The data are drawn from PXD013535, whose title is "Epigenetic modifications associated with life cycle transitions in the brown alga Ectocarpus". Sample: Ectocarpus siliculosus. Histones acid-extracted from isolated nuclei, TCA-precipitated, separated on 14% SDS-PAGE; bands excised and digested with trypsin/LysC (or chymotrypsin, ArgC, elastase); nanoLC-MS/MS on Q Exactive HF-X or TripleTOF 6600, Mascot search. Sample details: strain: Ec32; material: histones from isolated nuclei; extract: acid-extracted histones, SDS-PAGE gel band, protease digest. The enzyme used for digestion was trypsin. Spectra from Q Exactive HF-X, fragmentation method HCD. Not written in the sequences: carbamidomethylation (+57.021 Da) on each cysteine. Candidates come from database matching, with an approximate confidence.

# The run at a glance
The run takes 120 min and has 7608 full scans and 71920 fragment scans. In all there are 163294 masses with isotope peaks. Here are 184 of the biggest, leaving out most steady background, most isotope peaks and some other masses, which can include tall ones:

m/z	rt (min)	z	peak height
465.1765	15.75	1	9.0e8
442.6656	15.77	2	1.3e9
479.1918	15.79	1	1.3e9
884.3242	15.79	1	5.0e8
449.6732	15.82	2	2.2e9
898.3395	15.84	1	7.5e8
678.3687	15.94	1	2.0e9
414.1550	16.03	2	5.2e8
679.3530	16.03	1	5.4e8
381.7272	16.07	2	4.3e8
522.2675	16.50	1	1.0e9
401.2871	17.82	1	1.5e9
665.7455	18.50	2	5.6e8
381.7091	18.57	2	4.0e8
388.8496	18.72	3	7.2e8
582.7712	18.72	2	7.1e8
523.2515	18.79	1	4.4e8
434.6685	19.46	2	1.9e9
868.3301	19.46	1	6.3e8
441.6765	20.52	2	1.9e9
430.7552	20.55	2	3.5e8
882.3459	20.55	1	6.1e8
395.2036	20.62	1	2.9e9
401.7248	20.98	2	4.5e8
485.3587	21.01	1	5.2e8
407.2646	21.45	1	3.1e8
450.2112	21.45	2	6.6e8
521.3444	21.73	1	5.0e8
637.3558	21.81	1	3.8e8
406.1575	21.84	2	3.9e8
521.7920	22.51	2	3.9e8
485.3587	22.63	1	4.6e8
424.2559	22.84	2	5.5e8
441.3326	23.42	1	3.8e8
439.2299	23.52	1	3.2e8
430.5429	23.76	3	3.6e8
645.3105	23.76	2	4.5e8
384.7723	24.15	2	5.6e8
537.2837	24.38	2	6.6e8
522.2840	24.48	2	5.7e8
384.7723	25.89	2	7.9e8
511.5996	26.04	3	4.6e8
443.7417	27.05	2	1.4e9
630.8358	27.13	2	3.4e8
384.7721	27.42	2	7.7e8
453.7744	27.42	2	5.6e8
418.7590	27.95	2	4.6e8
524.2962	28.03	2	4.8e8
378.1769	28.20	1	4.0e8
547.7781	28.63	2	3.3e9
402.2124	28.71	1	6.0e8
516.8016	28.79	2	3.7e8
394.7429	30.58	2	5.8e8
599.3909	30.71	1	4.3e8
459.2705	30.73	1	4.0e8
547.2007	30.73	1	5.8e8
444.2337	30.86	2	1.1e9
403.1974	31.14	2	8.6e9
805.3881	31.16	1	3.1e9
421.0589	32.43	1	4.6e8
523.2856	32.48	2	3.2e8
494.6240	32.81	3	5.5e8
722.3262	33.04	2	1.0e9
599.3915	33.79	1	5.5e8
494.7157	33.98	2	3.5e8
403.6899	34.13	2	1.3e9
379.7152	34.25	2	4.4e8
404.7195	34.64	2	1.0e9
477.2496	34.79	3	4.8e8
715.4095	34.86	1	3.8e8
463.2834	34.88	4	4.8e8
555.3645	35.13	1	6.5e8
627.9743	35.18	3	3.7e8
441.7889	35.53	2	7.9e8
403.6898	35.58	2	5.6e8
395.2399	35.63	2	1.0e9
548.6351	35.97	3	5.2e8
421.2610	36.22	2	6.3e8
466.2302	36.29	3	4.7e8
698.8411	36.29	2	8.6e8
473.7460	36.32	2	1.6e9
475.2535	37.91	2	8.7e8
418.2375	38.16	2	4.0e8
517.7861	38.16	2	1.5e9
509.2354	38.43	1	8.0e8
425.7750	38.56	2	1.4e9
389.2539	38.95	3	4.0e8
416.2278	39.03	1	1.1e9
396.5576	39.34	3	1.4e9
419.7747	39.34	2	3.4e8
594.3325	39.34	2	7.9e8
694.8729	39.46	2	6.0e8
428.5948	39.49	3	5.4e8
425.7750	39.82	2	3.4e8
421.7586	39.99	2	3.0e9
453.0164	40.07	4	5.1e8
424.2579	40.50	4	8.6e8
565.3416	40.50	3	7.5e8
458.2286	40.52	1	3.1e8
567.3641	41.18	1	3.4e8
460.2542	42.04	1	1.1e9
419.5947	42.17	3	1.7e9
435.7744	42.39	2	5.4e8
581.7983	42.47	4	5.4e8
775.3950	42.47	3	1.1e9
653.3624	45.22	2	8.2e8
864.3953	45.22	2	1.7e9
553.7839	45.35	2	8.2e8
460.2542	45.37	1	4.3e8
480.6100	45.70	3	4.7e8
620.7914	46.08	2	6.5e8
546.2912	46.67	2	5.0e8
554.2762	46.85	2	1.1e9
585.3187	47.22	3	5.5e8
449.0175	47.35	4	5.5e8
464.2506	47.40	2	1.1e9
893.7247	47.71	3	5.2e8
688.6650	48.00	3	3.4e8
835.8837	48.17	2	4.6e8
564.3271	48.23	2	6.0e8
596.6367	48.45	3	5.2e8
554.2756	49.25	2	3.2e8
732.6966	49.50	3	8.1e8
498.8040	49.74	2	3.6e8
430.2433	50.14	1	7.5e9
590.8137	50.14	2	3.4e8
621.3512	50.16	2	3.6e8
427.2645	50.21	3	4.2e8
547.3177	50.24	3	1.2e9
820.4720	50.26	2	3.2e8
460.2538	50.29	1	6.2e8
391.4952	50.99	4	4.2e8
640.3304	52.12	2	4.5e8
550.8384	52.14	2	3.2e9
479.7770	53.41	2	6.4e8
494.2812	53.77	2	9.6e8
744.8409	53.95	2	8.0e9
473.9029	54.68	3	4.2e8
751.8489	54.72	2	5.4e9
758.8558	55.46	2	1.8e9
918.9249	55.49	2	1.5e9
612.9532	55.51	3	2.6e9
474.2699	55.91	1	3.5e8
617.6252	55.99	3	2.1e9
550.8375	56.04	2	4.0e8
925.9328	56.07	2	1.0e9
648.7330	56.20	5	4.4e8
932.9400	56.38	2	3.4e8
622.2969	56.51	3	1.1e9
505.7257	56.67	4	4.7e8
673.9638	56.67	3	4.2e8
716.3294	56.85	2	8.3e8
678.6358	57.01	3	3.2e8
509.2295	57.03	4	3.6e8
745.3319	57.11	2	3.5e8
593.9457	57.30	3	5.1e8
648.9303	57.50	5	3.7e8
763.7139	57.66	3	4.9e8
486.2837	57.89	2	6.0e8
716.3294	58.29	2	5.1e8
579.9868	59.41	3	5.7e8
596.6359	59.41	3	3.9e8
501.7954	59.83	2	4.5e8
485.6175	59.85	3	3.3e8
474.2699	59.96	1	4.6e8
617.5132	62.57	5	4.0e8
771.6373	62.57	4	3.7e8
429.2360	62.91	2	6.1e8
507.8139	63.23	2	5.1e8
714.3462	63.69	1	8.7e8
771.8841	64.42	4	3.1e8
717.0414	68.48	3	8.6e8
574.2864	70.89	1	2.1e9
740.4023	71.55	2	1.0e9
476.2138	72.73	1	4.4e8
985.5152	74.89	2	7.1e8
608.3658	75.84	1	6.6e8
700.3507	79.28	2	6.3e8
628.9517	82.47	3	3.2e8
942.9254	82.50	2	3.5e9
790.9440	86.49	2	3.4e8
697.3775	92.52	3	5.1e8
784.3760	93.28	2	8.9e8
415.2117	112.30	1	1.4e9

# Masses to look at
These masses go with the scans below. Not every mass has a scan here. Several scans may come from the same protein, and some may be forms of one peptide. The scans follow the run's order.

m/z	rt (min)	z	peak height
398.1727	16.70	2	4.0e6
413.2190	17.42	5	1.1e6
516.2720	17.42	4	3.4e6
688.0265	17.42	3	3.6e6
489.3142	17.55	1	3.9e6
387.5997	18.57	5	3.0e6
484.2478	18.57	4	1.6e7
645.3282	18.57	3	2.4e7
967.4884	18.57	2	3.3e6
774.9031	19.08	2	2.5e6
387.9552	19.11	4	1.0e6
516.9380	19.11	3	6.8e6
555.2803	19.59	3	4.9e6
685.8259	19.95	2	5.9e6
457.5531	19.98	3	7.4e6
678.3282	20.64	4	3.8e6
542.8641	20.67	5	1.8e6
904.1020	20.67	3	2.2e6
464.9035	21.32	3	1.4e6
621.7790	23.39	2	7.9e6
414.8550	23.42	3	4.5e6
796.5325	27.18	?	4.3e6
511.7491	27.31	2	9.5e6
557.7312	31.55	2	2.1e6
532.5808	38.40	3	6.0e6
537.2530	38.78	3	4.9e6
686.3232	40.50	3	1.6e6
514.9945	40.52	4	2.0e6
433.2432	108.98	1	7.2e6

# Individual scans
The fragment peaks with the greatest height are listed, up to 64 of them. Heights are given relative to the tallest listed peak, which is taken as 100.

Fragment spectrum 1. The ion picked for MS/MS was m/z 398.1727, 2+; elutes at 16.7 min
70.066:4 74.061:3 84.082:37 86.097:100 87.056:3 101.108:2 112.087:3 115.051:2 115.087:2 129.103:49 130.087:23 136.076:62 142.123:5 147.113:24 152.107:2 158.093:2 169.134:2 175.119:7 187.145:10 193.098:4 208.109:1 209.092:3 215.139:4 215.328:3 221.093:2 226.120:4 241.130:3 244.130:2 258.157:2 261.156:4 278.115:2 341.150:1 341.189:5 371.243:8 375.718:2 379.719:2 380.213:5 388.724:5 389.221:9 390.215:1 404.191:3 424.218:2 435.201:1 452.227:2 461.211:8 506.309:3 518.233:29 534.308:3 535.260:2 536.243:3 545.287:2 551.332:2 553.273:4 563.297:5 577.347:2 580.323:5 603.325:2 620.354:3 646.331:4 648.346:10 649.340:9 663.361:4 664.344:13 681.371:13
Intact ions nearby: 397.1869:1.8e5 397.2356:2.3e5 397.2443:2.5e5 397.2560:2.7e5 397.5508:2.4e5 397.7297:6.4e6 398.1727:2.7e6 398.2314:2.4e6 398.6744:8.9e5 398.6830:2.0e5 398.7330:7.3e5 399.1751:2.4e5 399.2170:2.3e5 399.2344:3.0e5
Candidate: GGYGGGGDR 75%; none of these 25%
Assigned peaks: a2 (87.06), imm(R-NH3) (112.09), b2 (115.05), imm(Y) (136.08), y1-NH3 (158.09), y1 (175.12), b3 (278.12), y7++ (341.15), y4 (404.19), y5 (461.21), y6 (518.23)

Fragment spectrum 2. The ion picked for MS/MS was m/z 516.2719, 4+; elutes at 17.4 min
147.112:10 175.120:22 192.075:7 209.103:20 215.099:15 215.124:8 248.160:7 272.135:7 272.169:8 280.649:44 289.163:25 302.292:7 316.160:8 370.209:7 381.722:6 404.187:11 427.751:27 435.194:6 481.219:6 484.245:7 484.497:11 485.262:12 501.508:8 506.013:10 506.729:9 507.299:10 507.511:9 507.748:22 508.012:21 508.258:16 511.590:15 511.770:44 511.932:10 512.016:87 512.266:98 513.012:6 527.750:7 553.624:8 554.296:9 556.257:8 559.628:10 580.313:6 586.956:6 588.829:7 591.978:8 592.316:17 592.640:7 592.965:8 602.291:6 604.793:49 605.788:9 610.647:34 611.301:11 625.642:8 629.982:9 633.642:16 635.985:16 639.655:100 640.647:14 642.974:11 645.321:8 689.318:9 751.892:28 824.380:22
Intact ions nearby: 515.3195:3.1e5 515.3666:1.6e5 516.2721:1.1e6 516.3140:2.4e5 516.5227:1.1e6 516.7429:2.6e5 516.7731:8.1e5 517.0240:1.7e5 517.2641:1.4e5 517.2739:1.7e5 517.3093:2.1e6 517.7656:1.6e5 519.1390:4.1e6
Candidate: KSASRPARPGPAPGGDRDGGR 99%
Assigned peaks: y1 (175.12), y3-NH3 (272.14), y5++ (280.65), y3 (289.16), y4 (404.19), b8++ (427.75), y9-NH3++ (435.19), y20++++ (484.25), y20++++ isotope (484.50), y16+++ (511.59), p-H2O++++ (511.77), p-NH3++++ (512.02), p-NH3++++ isotope (512.27), y11++ (527.75), b17+++ (553.62), y12++ (556.26), b12-NH3++ (580.31), b12++ (588.83), b18+++ (591.98), y18+++ (592.64), y13++ (604.79), b20+++ (629.98), y20+++ (645.32), b16++ (751.89)

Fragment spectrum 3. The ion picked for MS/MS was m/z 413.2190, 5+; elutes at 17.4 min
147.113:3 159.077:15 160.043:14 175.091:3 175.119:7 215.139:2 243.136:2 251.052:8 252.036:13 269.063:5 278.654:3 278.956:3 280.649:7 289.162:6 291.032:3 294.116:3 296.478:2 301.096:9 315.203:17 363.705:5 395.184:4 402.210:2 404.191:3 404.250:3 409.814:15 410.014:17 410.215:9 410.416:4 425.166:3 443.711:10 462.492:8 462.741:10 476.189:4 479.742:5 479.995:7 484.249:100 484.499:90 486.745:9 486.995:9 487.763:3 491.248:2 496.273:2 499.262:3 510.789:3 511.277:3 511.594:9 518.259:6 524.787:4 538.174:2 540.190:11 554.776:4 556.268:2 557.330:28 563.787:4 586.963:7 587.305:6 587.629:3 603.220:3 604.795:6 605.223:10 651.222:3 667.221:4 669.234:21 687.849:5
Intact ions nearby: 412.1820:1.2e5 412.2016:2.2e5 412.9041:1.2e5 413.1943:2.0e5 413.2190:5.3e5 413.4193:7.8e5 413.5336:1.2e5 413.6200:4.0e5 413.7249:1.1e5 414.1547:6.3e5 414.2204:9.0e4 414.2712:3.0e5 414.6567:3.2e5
Same neutral mass as scan 2, in a different charge state and at about the same time. Shared peaks include that scan's y1, y3, y4, y5++, y12++, y13++ and y16+++.
Candidate: KSASRPARPGPAPGGDRDGGR 90%
Assigned peaks: y1 (175.12), y5++ (280.65), y3 (289.16), y8++ (395.18), y4 (404.19), p-NH3^5 (409.81), p-NH3^5 isotope (410.01), p-NH3^5 2nd isotope (410.22), p-NH3^5 3rd isotope (410.42), y9++ (443.71), b10-NH3++ (496.27), y16+++ (511.59), y12++ (556.27), y13++ (604.80)

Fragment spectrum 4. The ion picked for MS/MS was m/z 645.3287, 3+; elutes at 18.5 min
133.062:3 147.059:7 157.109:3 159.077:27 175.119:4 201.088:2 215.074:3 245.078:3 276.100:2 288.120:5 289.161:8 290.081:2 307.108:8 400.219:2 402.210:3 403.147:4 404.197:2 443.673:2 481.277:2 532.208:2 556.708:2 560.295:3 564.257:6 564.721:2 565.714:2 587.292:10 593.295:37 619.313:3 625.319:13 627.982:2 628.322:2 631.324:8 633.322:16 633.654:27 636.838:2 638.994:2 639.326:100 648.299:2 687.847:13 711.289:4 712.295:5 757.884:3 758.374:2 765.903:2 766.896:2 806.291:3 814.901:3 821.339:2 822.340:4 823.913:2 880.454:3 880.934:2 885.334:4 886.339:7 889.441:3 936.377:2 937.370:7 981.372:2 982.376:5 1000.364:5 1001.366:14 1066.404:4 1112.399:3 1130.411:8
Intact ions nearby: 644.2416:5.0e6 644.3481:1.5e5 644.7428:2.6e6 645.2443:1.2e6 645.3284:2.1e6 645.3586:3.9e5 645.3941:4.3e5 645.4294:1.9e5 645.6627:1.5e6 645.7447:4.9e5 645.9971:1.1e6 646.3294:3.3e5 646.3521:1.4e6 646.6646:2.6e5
Relative to scan 2, this peptide measures about 128.09 Da lighter. Recurring here: scan 2's y1, y3 and y4. Moved by the same mass, divided by the ion's charge: scan 2's b16++ to 687.85 (b15++ here).
Candidate: SASRPARPGPAPGGDRDGGR 90%
Assigned peaks: y1-H2O (157.11), b2 (159.08), y1 (175.12), y3 (289.16), b4 (402.21), y4 (404.20), y5 (560.30), p-H2O+++ (639.33), b15++ (687.85), y16-H2O++ (757.88), y16-NH3++ (758.37), b16++ (765.90), y16++ (766.90), b17-NH3++ (814.90)

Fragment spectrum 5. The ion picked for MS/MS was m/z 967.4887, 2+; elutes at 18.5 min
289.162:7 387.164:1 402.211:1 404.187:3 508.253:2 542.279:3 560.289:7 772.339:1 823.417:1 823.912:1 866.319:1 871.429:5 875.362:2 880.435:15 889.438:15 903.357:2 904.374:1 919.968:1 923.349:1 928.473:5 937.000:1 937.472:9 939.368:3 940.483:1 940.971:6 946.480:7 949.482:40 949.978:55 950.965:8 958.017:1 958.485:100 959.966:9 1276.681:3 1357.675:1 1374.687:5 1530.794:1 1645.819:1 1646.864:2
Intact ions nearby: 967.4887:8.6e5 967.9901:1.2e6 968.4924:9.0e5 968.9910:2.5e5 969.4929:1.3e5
Same neutral mass as scan 4, in a different charge state and at about the same time. The peaks in common include that scan's b4, y3, y4 and y5.
Candidate: SASRPARPGPAPGGDRDGGR 90%
Assigned peaks: y3 (289.16), y4-NH3 (387.16), b4 (402.21), y4 (404.19), y5-H2O (542.28), y5 (560.29), y8-NH3 (772.34), b17++ (823.42), b17++ isotope (823.91), b19-H2O++ (871.43), b19++ (880.44), p-H2O++ (958.49), b15-NH3 (1357.68), b15 (1374.69), b16 (1530.79), b17 (1645.82)

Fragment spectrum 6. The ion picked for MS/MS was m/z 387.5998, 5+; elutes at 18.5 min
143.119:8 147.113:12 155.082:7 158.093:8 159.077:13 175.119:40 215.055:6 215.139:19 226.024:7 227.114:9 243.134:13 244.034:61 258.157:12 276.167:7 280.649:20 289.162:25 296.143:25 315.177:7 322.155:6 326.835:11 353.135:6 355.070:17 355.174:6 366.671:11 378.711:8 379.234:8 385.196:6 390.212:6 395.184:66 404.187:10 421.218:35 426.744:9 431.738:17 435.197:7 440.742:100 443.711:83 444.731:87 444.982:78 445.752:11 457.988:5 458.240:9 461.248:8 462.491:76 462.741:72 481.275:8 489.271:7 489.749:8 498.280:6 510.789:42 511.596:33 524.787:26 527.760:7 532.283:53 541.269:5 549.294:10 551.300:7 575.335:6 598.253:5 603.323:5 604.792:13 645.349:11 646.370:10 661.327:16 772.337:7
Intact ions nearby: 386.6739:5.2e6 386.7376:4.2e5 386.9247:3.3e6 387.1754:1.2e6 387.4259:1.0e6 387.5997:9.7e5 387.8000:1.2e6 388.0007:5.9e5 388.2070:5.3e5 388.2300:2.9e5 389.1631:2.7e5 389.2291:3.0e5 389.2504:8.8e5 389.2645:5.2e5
The same neutral mass as scan 4, at another charge and at about the same time. Shared peaks include that scan's b2, y1, y3 and y4.
Candidate: SASRPARPGPAPGGDRDGGR 99%
Assigned peaks: y1-NH3 (158.09), b2 (159.08), y1 (175.12), y5++ (280.65), y3 (289.16), y9+++ (296.14), internal-ASR (315.18), y7++ (366.67), y8++ (395.18), y4 (404.19), b9-H2O++ (431.74), y9-NH3++ (435.20), b9++ (440.74), y9++ (443.71), b10++ (489.27), y16+++ (511.60), b11++ (524.79), y11++ (527.76), y13++ (604.79), y8-NH3 (772.34)

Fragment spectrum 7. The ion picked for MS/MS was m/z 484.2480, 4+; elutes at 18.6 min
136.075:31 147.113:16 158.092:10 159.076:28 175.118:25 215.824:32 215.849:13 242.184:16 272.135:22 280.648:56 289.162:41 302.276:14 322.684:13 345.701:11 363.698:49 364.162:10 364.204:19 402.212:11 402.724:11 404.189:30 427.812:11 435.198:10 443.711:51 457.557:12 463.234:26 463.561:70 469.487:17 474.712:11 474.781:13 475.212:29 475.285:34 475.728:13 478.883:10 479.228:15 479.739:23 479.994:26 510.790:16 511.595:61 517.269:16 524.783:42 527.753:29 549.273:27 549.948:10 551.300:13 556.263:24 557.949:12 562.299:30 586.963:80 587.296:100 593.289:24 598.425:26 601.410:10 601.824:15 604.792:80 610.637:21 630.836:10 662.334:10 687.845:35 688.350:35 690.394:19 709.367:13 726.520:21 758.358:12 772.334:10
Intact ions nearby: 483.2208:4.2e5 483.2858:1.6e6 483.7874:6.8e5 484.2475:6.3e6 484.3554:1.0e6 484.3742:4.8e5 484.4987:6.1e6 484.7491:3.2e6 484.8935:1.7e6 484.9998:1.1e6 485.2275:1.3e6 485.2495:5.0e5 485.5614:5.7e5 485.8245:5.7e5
The same neutral mass as scan 5, in a different charge state and at about the same time. The peaks in common include scan 5's b4, y3 and y4.
Candidate: SASRPARPGPAPGGDRDGGR 99%
Assigned peaks: y1-NH3 (158.09), b2 (159.08), y1 (175.12), y3-NH3 (272.14), y5++ (280.65), y3 (289.16), b7++ (363.70), b4 (402.21), y4 (404.19), y9-NH3++ (435.20), y9++ (443.71), y10++ (479.23), p-H2O++++ (479.74), p-NH3++++ (479.99), y16+++ (511.60), b11++ (524.78), y11++ (527.75), b17+++ (549.27), y12++ (556.26), b19+++ (587.30), b13++ (601.82), y13++ (604.79), b15++ (687.85), b15++ isotope (688.35), b7-NH3 (709.37), y8-NH3 (772.33)

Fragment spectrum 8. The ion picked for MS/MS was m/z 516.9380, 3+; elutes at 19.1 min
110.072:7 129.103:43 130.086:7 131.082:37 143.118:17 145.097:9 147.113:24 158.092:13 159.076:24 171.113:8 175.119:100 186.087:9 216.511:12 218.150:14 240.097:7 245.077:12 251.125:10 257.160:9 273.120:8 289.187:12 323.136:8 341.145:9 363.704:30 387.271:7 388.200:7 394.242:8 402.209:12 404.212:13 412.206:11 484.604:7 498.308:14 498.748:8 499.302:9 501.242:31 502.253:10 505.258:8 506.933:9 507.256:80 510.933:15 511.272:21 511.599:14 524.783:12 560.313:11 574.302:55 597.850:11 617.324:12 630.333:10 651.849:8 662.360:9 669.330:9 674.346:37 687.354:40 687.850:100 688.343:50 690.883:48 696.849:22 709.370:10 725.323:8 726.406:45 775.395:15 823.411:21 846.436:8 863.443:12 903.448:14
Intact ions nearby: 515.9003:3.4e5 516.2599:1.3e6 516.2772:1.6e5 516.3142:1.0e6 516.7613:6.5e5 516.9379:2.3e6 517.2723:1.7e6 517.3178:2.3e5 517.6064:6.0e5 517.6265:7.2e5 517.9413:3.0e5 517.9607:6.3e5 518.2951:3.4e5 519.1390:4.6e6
Relative to scan 6, this peptide measures about 385.17 Da lighter. Recurring here: scan 6's b2, b11++ and y1. Moved by the same mass, divided by the ion's charge: scan 6's y9++ to 251.13 (y5++ here), y13++ to 412.21 (y9++ here).
Candidate: SASRPARPGPAPGGDR 90%
Assigned peaks: a2 (131.08), y1-NH3 (158.09), b2 (159.08), y1 (175.12), y5++ (251.13), y2-NH3 (273.12), b7++ (363.70), b4 (402.21), y9++ (412.21), y5 (501.24), p-H2O+++ (510.93), p-H2O+++ isotope (511.27), b11++ (524.78), y12++ (574.30), b14++ (630.33), y7 (669.33), y14-NH3++ (687.35), b15++ (687.85), b7-NH3 (709.37), b7 (726.41), y9 (823.41), b9-NH3 (863.44)
Looks chimeric with: QGATGNVDAAK, 2+, precursor 516.26. Ions: y1 (147.11), b2 (186.09), y2 (218.15), y3 (289.19), y4 (404.21), y6 (617.32), y7 (674.35), y8 (775.40), y9 (846.44), y10 (903.45)

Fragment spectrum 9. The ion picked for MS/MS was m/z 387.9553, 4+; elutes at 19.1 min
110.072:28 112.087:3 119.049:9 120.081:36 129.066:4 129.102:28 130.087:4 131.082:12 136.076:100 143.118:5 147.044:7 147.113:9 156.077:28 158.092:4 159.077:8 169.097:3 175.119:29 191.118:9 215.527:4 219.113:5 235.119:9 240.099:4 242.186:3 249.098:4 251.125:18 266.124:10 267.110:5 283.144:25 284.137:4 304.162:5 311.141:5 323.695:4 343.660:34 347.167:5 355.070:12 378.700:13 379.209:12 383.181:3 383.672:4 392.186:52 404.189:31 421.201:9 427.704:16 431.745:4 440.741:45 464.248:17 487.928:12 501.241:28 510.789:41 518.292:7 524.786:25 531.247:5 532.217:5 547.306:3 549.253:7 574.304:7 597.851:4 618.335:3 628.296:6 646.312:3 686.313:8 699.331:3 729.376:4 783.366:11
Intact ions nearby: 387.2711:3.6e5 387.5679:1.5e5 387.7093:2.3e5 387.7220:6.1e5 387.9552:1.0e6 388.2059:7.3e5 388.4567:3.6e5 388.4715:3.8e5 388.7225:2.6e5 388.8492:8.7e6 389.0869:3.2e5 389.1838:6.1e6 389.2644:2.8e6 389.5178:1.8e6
The same neutral mass as scan 8, in a different charge state and at about the same time. Shared peaks include scan 8's b2, b11++, y1, y5, y5++ and y12++.
Candidate: SASRPARPGPAPGGDR 99%
Assigned peaks: imm(R-NH3) (112.09), a2 (131.08), y1-NH3 (158.09), b2 (159.08), y1 (175.12), y5++ (251.13), y3 (347.17), y4 (404.19), b9++ (440.74), y14+++ (464.25), y15+++ (487.93), y5 (501.24), b11++ (524.79), y12++ (574.30)

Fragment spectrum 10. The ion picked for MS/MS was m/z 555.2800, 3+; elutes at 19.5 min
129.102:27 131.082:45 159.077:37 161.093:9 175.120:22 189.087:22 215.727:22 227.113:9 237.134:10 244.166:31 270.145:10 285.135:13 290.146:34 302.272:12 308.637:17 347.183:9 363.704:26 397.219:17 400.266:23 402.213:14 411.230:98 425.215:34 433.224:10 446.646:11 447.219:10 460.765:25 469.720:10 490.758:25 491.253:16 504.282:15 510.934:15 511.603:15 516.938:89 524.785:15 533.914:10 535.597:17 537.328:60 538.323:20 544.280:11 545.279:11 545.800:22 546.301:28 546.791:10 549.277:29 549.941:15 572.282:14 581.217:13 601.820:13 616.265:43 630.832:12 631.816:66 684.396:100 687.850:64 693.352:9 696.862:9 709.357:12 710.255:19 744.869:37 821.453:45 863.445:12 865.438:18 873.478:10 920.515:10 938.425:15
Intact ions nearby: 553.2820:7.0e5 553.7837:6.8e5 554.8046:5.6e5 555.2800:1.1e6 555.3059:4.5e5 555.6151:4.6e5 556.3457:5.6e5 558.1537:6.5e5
Compared with scan 8, the neutral mass is about 115.03 Da heavier. Shared peaks include scan 8's b2, b4, b7++, b11++ and b15++. Shifted by that mass, divided by the ion's charge: that scan's y1 to 290.15 (y2 here), y5 to 616.27 (y6 here), y5++ to 308.64 (y6++ here), y9 to 938.43 (y10 here), y9++ to 469.72 (y10++ here).
Candidate: SASRPARPGPAPGGDRD 80%; none of these 20%
Assigned peaks: a2 (131.08), b2 (159.08), y2 (290.15), y6++ (308.64), b7++ (363.70), b4 (402.21), y10++ (469.72), b11++ (524.79), p-H2O+++ (549.28), b13++ (601.82), y6 (616.27), y13++ (631.82), b15++ (687.85), y15-NH3++ (744.87), b9-NH3 (863.45), y10 (938.43)

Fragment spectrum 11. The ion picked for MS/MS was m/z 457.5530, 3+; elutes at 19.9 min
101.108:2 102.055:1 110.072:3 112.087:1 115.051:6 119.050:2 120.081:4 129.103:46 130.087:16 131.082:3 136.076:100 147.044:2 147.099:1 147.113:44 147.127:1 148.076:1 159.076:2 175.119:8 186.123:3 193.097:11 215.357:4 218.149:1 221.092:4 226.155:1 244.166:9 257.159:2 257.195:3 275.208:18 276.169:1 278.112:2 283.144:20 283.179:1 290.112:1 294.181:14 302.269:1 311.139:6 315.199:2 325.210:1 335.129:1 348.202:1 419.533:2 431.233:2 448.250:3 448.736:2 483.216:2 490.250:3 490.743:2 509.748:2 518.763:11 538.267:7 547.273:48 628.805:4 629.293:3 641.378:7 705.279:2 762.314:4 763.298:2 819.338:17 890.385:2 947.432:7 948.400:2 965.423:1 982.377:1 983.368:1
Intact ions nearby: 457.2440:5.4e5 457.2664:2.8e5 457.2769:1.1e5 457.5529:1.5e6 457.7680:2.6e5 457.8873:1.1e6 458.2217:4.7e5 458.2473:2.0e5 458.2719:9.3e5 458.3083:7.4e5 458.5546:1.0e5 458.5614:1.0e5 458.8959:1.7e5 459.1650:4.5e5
Candidate: GGYGGGGDRFGDKK 90%
Assigned peaks: imm(K) (101.11), imm(R-NH3) (112.09), b2 (115.05), imm(F) (120.08), y1-H2O (129.10), y1-NH3 (130.09), imm(Y) (136.08), y1 (147.11), internal-GY-CO (193.10), internal-GY (221.09), y2-H2O (257.20), y2 (275.21), b3 (278.11), y9++ (490.25), y10++ (518.76), y11-H2O++ (538.27), y11++ (547.27), y12++ (628.81)

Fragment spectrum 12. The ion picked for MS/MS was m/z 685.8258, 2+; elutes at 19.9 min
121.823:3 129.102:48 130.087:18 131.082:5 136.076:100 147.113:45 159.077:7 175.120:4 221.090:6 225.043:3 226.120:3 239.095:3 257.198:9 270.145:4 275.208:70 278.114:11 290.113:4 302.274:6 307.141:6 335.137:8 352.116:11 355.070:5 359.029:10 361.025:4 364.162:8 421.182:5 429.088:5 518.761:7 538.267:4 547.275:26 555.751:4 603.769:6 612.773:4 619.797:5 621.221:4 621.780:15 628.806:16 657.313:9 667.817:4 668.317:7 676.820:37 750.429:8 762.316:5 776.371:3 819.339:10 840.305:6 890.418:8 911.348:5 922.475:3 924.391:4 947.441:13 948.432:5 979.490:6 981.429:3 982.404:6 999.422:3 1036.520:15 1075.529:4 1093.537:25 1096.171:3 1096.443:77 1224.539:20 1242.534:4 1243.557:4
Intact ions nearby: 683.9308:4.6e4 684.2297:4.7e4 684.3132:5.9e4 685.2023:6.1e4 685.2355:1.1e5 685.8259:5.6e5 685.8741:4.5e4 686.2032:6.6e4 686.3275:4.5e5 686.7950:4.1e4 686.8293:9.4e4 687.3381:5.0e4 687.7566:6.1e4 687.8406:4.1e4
Same neutral mass as scan 11, in a different charge state and at about the same time. The peaks in common include scan 11's b3, y1, y2, y10++, y11++ and y12++.
Candidate: GGYGGGGDRFGDKK 99%
Assigned peaks: y1-H2O (129.10), y1-NH3 (130.09), imm(Y) (136.08), y1 (147.11), internal-GY (221.09), y2-H2O (257.20), y2 (275.21), b3 (278.11), a4 (307.14), b4 (335.14), y10++ (518.76), y11-H2O++ (538.27), y11++ (547.28), b13-H2O++ (603.77), b13++ (612.77), y12-H2O++ (619.80), b8 (621.22), y12++ (628.81), y13++ (657.31), p-H2O++ (676.82), y6 (750.43), y8 (922.48), b10 (924.39), y9 (979.49), b11 (981.43), y10 (1036.52), y11-H2O (1075.53), y11 (1093.54), b12 (1096.44), b13 (1224.54)

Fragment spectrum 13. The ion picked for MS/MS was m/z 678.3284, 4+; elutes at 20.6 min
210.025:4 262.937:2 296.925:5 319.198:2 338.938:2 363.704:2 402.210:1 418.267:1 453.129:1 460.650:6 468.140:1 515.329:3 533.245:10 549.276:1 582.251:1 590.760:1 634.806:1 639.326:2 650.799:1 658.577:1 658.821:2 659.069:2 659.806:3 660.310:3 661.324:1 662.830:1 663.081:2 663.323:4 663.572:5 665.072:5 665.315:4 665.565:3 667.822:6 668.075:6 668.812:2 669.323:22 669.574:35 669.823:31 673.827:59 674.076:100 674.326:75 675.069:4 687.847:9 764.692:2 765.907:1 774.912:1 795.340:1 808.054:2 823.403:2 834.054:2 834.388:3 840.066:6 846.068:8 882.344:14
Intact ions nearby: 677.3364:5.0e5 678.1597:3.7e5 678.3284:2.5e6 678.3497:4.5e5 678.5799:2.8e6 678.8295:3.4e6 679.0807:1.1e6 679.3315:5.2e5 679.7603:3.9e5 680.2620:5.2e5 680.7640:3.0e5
Relative to scan 4, the neutral mass is about 776.32 Da heavier. Recurring here: that scan's b4, b15++ and b16++.
Candidate: SASRPARPGPAPGGDRDGGRGGYGGGGDR 90%
Assigned peaks: b7++ (363.70), b4 (402.21), y12++ (533.25), b17+++ (549.28), y13-NH3++ (582.25), y13++ (590.76), b20+++ (639.33), y14-H2O++ (659.81), y14-H2O++ isotope (660.31), y14++ (668.81), p-H2O++++ (673.83), p-NH3++++ (674.08), p-NH3++++ isotope (674.33), b15++ (687.85), b16++ (765.91), y9 (795.34), b17++ (823.40), b28+++ (846.07)

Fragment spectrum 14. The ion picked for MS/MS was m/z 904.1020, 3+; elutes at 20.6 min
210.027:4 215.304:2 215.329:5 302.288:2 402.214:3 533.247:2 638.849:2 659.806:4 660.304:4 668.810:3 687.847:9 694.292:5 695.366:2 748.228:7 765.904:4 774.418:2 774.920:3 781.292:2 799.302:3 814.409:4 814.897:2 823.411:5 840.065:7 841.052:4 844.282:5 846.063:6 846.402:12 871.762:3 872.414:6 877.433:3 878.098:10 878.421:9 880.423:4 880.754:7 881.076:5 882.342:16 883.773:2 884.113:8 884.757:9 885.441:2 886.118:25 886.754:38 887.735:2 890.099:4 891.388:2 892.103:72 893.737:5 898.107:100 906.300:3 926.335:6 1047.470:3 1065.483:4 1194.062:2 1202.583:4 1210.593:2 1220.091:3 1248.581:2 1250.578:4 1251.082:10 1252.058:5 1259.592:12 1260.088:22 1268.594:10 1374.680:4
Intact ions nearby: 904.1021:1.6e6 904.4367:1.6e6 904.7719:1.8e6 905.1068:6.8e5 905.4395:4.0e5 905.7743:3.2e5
The same neutral mass as scan 13, in a different charge state and at about the same time. Shared peaks include that scan's b4, b15++, b16++, b17++, y12++ and y14++.
Candidate: SASRPARPGPAPGGDRDGGRGGYGGGGDR 60%; none of these 40%
Assigned peaks: b4 (402.21), y12++ (533.25), y14-H2O++ (659.81), y14-NH3++ (660.30), y14++ (668.81), b15++ (687.85), b16++ (765.90), b17-H2O++ (814.41), b17-NH3++ (814.90), b17++ (823.41), b19++ (880.42), p-H2O+++ (898.11), y12-H2O (1047.47), y12 (1065.48), b27-NH3++ (1202.58), b28-H2O++ (1259.59), b28-NH3++ (1260.09), b28++ (1268.59), b15 (1374.68)

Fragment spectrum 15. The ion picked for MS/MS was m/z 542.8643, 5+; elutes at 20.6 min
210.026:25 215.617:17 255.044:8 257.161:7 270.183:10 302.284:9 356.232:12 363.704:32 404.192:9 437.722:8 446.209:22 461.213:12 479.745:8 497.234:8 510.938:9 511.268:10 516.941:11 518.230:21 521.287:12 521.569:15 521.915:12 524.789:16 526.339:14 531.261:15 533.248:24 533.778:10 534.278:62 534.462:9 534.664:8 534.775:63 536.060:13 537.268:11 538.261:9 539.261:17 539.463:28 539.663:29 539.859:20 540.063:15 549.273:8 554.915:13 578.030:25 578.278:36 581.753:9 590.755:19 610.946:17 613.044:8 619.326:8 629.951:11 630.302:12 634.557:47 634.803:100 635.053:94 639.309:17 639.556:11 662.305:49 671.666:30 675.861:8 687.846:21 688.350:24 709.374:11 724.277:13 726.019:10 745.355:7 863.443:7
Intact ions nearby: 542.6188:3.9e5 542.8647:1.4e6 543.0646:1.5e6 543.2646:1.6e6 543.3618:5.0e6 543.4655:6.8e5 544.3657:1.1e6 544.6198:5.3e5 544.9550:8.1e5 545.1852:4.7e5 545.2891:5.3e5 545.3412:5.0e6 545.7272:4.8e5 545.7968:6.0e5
The same neutral mass as scan 13, at another charge and at about the same time. Shared peaks include scan 13's b7++, b15++, b17+++, y12++ and y13++.
Candidate: SASRPARPGPAPGGDRDGGRGGYGGGGDR 90%
Assigned peaks: b7++ (363.70), y4 (404.19), y14+++ (446.21), y5 (461.21), b16+++ (510.94), b16+++ isotope (511.27), y6 (518.23), b11++ (524.79), y12++ (533.25), p-H2O^5 (539.26), p-NH3^5 (539.46), p-NH3^5 isotope (539.66), p-NH3^5 2nd isotope (539.86), p-NH3^5 3rd isotope (540.06), b17+++ (549.27), y18+++ (554.92), y13-H2O++ (581.75), y13++ (590.76), y20+++ (610.95), y21+++ (629.95), y22+++ (662.31), b15++ (687.85), b15++ isotope (688.35), b7-NH3 (709.37), b9-NH3 (863.44)

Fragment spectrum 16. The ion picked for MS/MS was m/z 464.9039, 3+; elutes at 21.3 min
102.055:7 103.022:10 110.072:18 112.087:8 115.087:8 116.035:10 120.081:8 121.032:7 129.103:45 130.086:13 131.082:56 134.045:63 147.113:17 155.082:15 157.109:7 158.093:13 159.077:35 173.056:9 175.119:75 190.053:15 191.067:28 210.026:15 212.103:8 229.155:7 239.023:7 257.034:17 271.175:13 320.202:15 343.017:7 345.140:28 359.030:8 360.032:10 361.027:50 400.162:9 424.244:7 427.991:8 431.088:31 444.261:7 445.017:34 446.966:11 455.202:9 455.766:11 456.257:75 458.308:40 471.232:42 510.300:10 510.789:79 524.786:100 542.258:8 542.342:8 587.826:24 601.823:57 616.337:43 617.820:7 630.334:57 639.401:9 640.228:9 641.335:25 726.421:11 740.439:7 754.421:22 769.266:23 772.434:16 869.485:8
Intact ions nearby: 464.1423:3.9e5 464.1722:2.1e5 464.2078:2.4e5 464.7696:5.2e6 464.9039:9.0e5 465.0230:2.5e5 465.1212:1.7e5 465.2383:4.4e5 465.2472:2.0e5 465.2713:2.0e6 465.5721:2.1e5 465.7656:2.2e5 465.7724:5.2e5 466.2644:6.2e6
Relative to scan 9, the neutral mass is about 156.10 Da lighter. The peaks in common include that scan's b2 and b11++. Shifted by that mass: that scan's y3 to 191.07 (y2 here), y5 to 345.14 (y4 here).
Candidate: SASRPARPGPAPGGD 60%; none of these 40%
Assigned peaks: imm(R-NH3) (112.09), y1-H2O (116.04), a2 (131.08), y1 (134.05), b2 (159.08), y2-H2O (173.06), y2 (191.07), internal-PGG (212.10), y4 (345.14), b11++ (524.79), b13++ (601.82), y13++ (617.82), b14++ (630.33)

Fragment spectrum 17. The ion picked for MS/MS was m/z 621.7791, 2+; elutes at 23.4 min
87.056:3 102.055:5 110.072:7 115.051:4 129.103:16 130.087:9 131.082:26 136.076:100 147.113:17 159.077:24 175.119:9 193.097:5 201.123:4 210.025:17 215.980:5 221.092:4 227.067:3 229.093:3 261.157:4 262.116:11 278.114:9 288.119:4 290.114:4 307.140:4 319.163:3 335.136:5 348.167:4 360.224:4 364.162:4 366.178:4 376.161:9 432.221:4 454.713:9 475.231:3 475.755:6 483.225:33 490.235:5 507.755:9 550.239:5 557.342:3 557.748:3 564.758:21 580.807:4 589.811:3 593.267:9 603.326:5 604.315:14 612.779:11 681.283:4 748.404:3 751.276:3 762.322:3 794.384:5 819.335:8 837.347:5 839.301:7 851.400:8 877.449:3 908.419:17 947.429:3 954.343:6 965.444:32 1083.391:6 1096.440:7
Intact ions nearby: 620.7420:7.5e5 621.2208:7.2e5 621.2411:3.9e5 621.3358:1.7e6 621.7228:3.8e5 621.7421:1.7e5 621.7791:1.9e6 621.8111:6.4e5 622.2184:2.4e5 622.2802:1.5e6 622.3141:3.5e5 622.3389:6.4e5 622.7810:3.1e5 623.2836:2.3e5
Relative to scan 12, the neutral mass is about 128.09 Da lighter. The peaks in common include scan 12's b3, b4, b12 and y1. Moved by the same mass, divided by the ion's charge: that scan's y8 to 794.38 (y7 here), y9 to 851.40 (y8 here), y10 to 908.42 (y9 here), y10++ to 454.71 (y9++ here), y11 to 965.44 (y10 here).
Candidate: GGYGGGGDRFGDK 99%
Assigned peaks: a2 (87.06), b2 (115.05), y1-H2O (129.10), y1-NH3 (130.09), imm(Y) (136.08), y1 (147.11), internal-GY-CO (193.10), internal-GY (221.09), internal-GGGG (229.09), b3 (278.11), a4 (307.14), y3 (319.16), b4 (335.14), y9++ (454.71), y10++ (483.23), y11++ (564.76), y12++ (593.27), y5-H2O (604.32), p-H2O++ (612.78), y7 (794.38), y8 (851.40), y9 (908.42), y10-H2O (947.43), y10 (965.44), b12 (1096.44)

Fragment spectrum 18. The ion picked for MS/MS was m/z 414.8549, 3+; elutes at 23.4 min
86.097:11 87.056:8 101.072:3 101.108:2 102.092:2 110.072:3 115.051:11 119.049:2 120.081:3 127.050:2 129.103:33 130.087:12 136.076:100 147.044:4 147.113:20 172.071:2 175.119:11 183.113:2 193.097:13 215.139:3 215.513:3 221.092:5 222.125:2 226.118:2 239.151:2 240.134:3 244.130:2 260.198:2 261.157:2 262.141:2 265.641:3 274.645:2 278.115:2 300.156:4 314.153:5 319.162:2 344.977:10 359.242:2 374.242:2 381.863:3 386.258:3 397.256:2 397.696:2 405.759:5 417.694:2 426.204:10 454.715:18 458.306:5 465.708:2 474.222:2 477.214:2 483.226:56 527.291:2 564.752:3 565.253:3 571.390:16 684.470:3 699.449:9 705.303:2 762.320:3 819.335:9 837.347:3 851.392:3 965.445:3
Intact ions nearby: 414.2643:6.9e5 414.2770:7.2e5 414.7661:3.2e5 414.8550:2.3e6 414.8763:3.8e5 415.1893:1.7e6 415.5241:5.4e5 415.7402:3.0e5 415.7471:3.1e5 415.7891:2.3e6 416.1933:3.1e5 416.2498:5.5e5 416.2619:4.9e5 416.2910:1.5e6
Same neutral mass as scan 17, at another charge and at about the same time. Shared peaks include scan 17's b2, b3, y1, y3, y9++, y10, y10++ and y11++.
Candidate: GGYGGGGDRFGDK 99%
Assigned peaks: a2 (87.06), imm(K) (101.11), b2 (115.05), imm(F) (120.08), y1-H2O (129.10), y1-NH3 (130.09), imm(Y) (136.08), y1 (147.11), internal-GGG (172.07), internal-GY-CO (193.10), internal-GY (221.09), y2-H2O (244.13), y2 (262.14), b3 (278.12), y3 (319.16), y7++ (397.70), y8-NH3++ (417.69), y8++ (426.20), y9++ (454.72), y10-H2O++ (474.22), y10++ (483.23), y11++ (564.75), y11++ isotope (565.25), y10 (965.45)

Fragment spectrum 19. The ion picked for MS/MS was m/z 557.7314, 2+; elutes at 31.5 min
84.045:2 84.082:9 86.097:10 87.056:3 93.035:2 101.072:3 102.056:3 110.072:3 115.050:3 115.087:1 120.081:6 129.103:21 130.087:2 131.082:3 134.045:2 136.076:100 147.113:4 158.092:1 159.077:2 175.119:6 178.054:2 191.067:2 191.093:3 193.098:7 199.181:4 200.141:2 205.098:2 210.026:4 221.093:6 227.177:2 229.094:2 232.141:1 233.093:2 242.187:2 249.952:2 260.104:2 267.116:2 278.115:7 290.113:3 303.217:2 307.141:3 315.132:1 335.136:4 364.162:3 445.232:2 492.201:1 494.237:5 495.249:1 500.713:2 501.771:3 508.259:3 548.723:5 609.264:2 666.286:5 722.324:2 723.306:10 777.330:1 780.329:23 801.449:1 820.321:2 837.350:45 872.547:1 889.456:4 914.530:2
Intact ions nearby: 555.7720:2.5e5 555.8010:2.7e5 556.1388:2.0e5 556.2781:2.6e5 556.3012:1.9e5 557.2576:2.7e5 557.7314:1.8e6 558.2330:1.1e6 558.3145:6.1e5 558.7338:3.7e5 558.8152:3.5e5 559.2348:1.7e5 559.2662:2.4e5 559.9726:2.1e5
Against scan 18, this peptide measures about 128.09 Da lighter. Recurring here: scan 18's b2 and b3. Shifted by that mass, divided by the ion's charge: that scan's y2 to 134.05 (y1 here), y3 to 191.07 (y2 here), y10 to 837.35 (y9 here), y11++ to 500.71 (y10++ here).
Candidate: GGYGGGGDRFGD 99%
Assigned peaks: a2 (87.06), b2 (115.05), imm(F) (120.08), y1 (134.05), imm(Y) (136.08), y2 (191.07), internal-GY-CO (193.10), internal-FG (205.10), internal-GY (221.09), internal-GGGG (229.09), b3-H2O (260.10), b3 (278.12), a4 (307.14), b4 (335.14), y10-NH3++ (492.20), y4 (494.24), y10++ (500.71), p-H2O++ (548.72), y5 (609.26), y6 (666.29), y7 (723.31), b9 (777.33), y8 (780.33), y9-NH3 (820.32), y9 (837.35)

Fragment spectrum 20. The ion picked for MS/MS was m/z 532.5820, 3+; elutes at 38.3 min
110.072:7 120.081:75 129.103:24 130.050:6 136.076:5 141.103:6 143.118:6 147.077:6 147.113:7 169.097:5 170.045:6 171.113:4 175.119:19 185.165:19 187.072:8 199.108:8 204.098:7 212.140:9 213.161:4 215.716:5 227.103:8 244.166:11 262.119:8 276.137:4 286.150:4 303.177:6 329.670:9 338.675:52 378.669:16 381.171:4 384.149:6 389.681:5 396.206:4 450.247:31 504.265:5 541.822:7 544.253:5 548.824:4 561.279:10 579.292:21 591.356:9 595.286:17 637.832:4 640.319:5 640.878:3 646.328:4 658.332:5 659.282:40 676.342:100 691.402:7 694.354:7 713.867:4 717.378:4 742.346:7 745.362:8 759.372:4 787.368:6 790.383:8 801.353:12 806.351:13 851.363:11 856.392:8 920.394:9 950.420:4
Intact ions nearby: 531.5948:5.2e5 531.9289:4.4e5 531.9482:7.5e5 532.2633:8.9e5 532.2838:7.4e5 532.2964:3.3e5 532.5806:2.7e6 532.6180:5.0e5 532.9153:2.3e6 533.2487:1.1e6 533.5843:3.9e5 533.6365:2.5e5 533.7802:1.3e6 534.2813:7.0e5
Candidate: KM[+15.9949]GPGGDFNPEFQR 99%
Assigned peaks: imm(F) (120.08), y1 (175.12), internal-PE-CO (199.11), b2-CH4SO (212.14), internal-PE (227.10), internal-FN (262.12), b2 (276.14), y2-NH3 (286.15), y2 (303.18), y5-H2O++ (329.67), y5++ (338.68), y3 (450.25), b6 (544.25), y4-H2O (561.28), y4 (579.29), b7-CH4SO (595.29), y5-H2O (658.33), b7 (659.28), y5 (676.34), y6 (790.38), b8 (806.35), b9-CH4SO (856.39), b9 (920.39)

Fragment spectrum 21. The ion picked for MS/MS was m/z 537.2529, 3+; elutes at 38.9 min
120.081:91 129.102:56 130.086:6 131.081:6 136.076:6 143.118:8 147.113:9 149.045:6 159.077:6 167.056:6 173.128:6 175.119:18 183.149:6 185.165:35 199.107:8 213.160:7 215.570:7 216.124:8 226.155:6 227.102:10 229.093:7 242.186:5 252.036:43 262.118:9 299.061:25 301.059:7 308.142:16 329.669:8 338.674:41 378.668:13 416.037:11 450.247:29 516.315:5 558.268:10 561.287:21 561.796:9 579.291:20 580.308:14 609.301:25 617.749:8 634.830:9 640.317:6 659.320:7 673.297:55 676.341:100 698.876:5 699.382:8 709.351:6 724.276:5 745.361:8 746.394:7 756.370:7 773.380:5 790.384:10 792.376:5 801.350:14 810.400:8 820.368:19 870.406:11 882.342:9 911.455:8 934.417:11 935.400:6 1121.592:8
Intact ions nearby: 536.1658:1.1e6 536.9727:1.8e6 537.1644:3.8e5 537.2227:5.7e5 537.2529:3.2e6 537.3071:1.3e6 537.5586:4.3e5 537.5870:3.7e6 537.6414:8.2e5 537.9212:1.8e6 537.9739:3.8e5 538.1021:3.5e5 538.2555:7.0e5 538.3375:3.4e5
Relative to scan 20, the neutral mass is about 14.01 Da heavier. The peaks in common include that scan's y1, y3, y4, y5, y5++ and y6. Shifted by that mass: scan 20's b6 to 558.27, b7 to 673.30, b8 to 820.37, b9 to 934.42.
Candidate: K[+14.0157]M[+15.9949]GPGGDFNPEFQR 99%
Assigned peaks: imm(F) (120.08), y1 (175.12), internal-PE-CO (199.11), b2-CH4SO (226.16), internal-PE (227.10), internal-FN (262.12), y5-H2O++ (329.67), y5++ (338.67), y3 (450.25), b6 (558.27), y4 (579.29), b7-CH4SO (609.30), y5-NH3 (659.32), b7 (673.30), y5 (676.34), b8-CH4SO (756.37), y6 (790.38), a8 (792.38), b8 (820.37), b9-CH4SO (870.41), b9 (934.42)

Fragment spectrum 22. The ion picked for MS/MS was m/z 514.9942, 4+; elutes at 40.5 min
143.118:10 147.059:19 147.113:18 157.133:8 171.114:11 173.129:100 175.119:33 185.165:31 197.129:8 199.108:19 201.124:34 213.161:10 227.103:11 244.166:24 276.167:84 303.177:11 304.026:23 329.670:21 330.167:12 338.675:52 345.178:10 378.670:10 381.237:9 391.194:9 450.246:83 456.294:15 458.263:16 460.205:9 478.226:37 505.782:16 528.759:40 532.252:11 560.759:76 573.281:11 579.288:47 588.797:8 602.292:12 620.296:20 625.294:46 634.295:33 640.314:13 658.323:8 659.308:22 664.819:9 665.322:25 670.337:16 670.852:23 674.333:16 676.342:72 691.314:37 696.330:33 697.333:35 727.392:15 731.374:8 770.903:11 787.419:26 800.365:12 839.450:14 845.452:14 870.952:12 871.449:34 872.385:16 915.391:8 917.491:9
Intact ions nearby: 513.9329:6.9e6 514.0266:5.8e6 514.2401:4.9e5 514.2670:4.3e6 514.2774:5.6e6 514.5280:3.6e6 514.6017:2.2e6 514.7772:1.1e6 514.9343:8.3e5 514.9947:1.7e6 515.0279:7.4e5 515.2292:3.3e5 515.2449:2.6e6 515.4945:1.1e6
Candidate: FGDKK[+14.0157]M[+15.9949]GPGGDFNPEFQR 45%; FGDK[+14.0157]KM[+15.9949]GPGGDFNPEFQR 45%
Positional isomers that this scan does not fully resolve.
Assigned peaks (best match): y1 (175.12), y2 (303.18), y5-H2O++ (329.67), y5++ (338.68), y3 (450.25), y17++++ (478.23), b11++ (560.76), y4 (579.29), b12-H2O++ (625.29), b12++ (634.30), y5 (676.34), b13++ (691.31)

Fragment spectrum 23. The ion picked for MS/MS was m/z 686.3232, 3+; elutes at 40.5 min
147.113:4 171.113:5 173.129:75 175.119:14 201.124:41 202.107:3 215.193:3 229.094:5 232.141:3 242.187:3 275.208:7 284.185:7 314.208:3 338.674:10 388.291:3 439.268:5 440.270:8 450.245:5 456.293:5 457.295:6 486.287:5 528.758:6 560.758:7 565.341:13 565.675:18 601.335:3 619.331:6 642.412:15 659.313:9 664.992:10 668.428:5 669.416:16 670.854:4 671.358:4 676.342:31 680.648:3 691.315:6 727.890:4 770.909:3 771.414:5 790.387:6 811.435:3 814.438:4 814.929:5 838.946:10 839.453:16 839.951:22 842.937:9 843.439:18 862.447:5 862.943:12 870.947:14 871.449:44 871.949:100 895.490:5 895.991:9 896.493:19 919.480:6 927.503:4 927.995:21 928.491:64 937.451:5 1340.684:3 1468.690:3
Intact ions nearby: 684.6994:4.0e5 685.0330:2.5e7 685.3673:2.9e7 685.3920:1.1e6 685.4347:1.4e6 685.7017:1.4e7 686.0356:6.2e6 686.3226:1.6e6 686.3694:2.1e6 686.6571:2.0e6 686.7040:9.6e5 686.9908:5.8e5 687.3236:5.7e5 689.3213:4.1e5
Candidate: FGDK[+14.0157]KM[+15.9949]GPGGDFNPEFQR 45%; FGDKK[+14.0157]M[+15.9949]GPGGDFNPEFQR 40%
Positional isomers that this scan does not fully resolve.
Assigned peaks (best match): y1 (175.12), y5++ (338.67), y3 (450.25), b11++ (560.76), y5-NH3 (659.31), p-CH4SO+++ (664.99), y5 (676.34), p-NH3+++ (680.65), b13++ (691.32), y6 (790.39), y7 (937.45)

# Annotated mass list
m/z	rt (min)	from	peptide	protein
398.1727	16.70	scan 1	GGYGGGGDR (uncertain)	Plectin/eS10 N-terminal domain-containing protein (D7G639), if the peptide is right
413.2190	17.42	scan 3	KSASRPARPGPAPGGDRDGGR	Plectin/eS10 N-terminal domain-containing protein (D7G639)
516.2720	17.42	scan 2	KSASRPARPGPAPGGDRDGGR	Plectin/eS10 N-terminal domain-containing protein (D7G639)
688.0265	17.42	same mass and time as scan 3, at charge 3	KSASRPARPGPAPGGDRDGGR	Plectin/eS10 N-terminal domain-containing protein (D7G639)
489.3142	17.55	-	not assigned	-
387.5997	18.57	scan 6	SASRPARPGPAPGGDRDGGR	Plectin/eS10 N-terminal domain-containing protein (D7G639)
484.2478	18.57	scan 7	SASRPARPGPAPGGDRDGGR	Plectin/eS10 N-terminal domain-containing protein (D7G639)
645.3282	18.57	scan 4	SASRPARPGPAPGGDRDGGR	Plectin/eS10 N-terminal domain-containing protein (D7G639)
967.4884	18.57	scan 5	SASRPARPGPAPGGDRDGGR	Plectin/eS10 N-terminal domain-containing protein (D7G639)
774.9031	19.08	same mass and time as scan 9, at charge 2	SASRPARPGPAPGGDR	Plectin/eS10 N-terminal domain-containing protein (D7G639)
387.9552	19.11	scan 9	SASRPARPGPAPGGDR	Plectin/eS10 N-terminal domain-containing protein (D7G639)
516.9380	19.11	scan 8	SASRPARPGPAPGGDR	Plectin/eS10 N-terminal domain-containing protein (D7G639)
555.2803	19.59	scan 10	SASRPARPGPAPGGDRD (uncertain)	Plectin/eS10 N-terminal domain-containing protein (D7G639), if the peptide is right
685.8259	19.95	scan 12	GGYGGGGDRFGDKK	Plectin/eS10 N-terminal domain-containing protein (D7G639)
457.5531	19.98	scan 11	GGYGGGGDRFGDKK	Plectin/eS10 N-terminal domain-containing protein (D7G639)
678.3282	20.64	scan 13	SASRPARPGPAPGGDRDGGRGGYGGGGDR	Plectin/eS10 N-terminal domain-containing protein (D7G639)
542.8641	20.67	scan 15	SASRPARPGPAPGGDRDGGRGGYGGGGDR	Plectin/eS10 N-terminal domain-containing protein (D7G639)
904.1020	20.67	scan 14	SASRPARPGPAPGGDRDGGRGGYGGGGDR (uncertain)	Plectin/eS10 N-terminal domain-containing protein (D7G639), if the peptide is right
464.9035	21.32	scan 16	SASRPARPGPAPGGD (uncertain)	Plectin/eS10 N-terminal domain-containing protein (D7G639), if the peptide is right
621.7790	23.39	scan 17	GGYGGGGDRFGDK	Plectin/eS10 N-terminal domain-containing protein (D7G639)
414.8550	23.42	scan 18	GGYGGGGDRFGDK	Plectin/eS10 N-terminal domain-containing protein (D7G639)
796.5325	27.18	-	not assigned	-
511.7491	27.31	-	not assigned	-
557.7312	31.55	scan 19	GGYGGGGDRFGD	Plectin/eS10 N-terminal domain-containing protein (D7G639)
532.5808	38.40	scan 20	KM[+15.9949]GPGGDFNPEFQR	Plectin/eS10 N-terminal domain-containing protein (D7G639)
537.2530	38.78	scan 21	K[+14.0157]M[+15.9949]GPGGDFNPEFQR	Plectin/eS10 N-terminal domain-containing protein (D7G639)
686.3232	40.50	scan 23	FGDK[+14.0157]KM[+15.9949]GPGGDFNPEFQR (site uncertain)	Plectin/eS10 N-terminal domain-containing protein (D7G639)
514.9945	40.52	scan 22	FGDKK[+14.0157]M[+15.9949]GPGGDFNPEFQR (site uncertain)	Plectin/eS10 N-terminal domain-containing protein (D7G639)
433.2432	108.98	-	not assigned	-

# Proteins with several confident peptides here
- Scans 2, 3, 4, 5, 6, 7, 8, 9, 11, 12, 13, 15, 17, 18, 19, 20, 21, 22 and 23: 9 peptides of Plectin/eS10 N-terminal domain-containing protein (Esi_0071_0067, D7G639). These scans cover residues 94-141 of its 160 residues. Scans 1, 10, 14 and 16 may belong here too.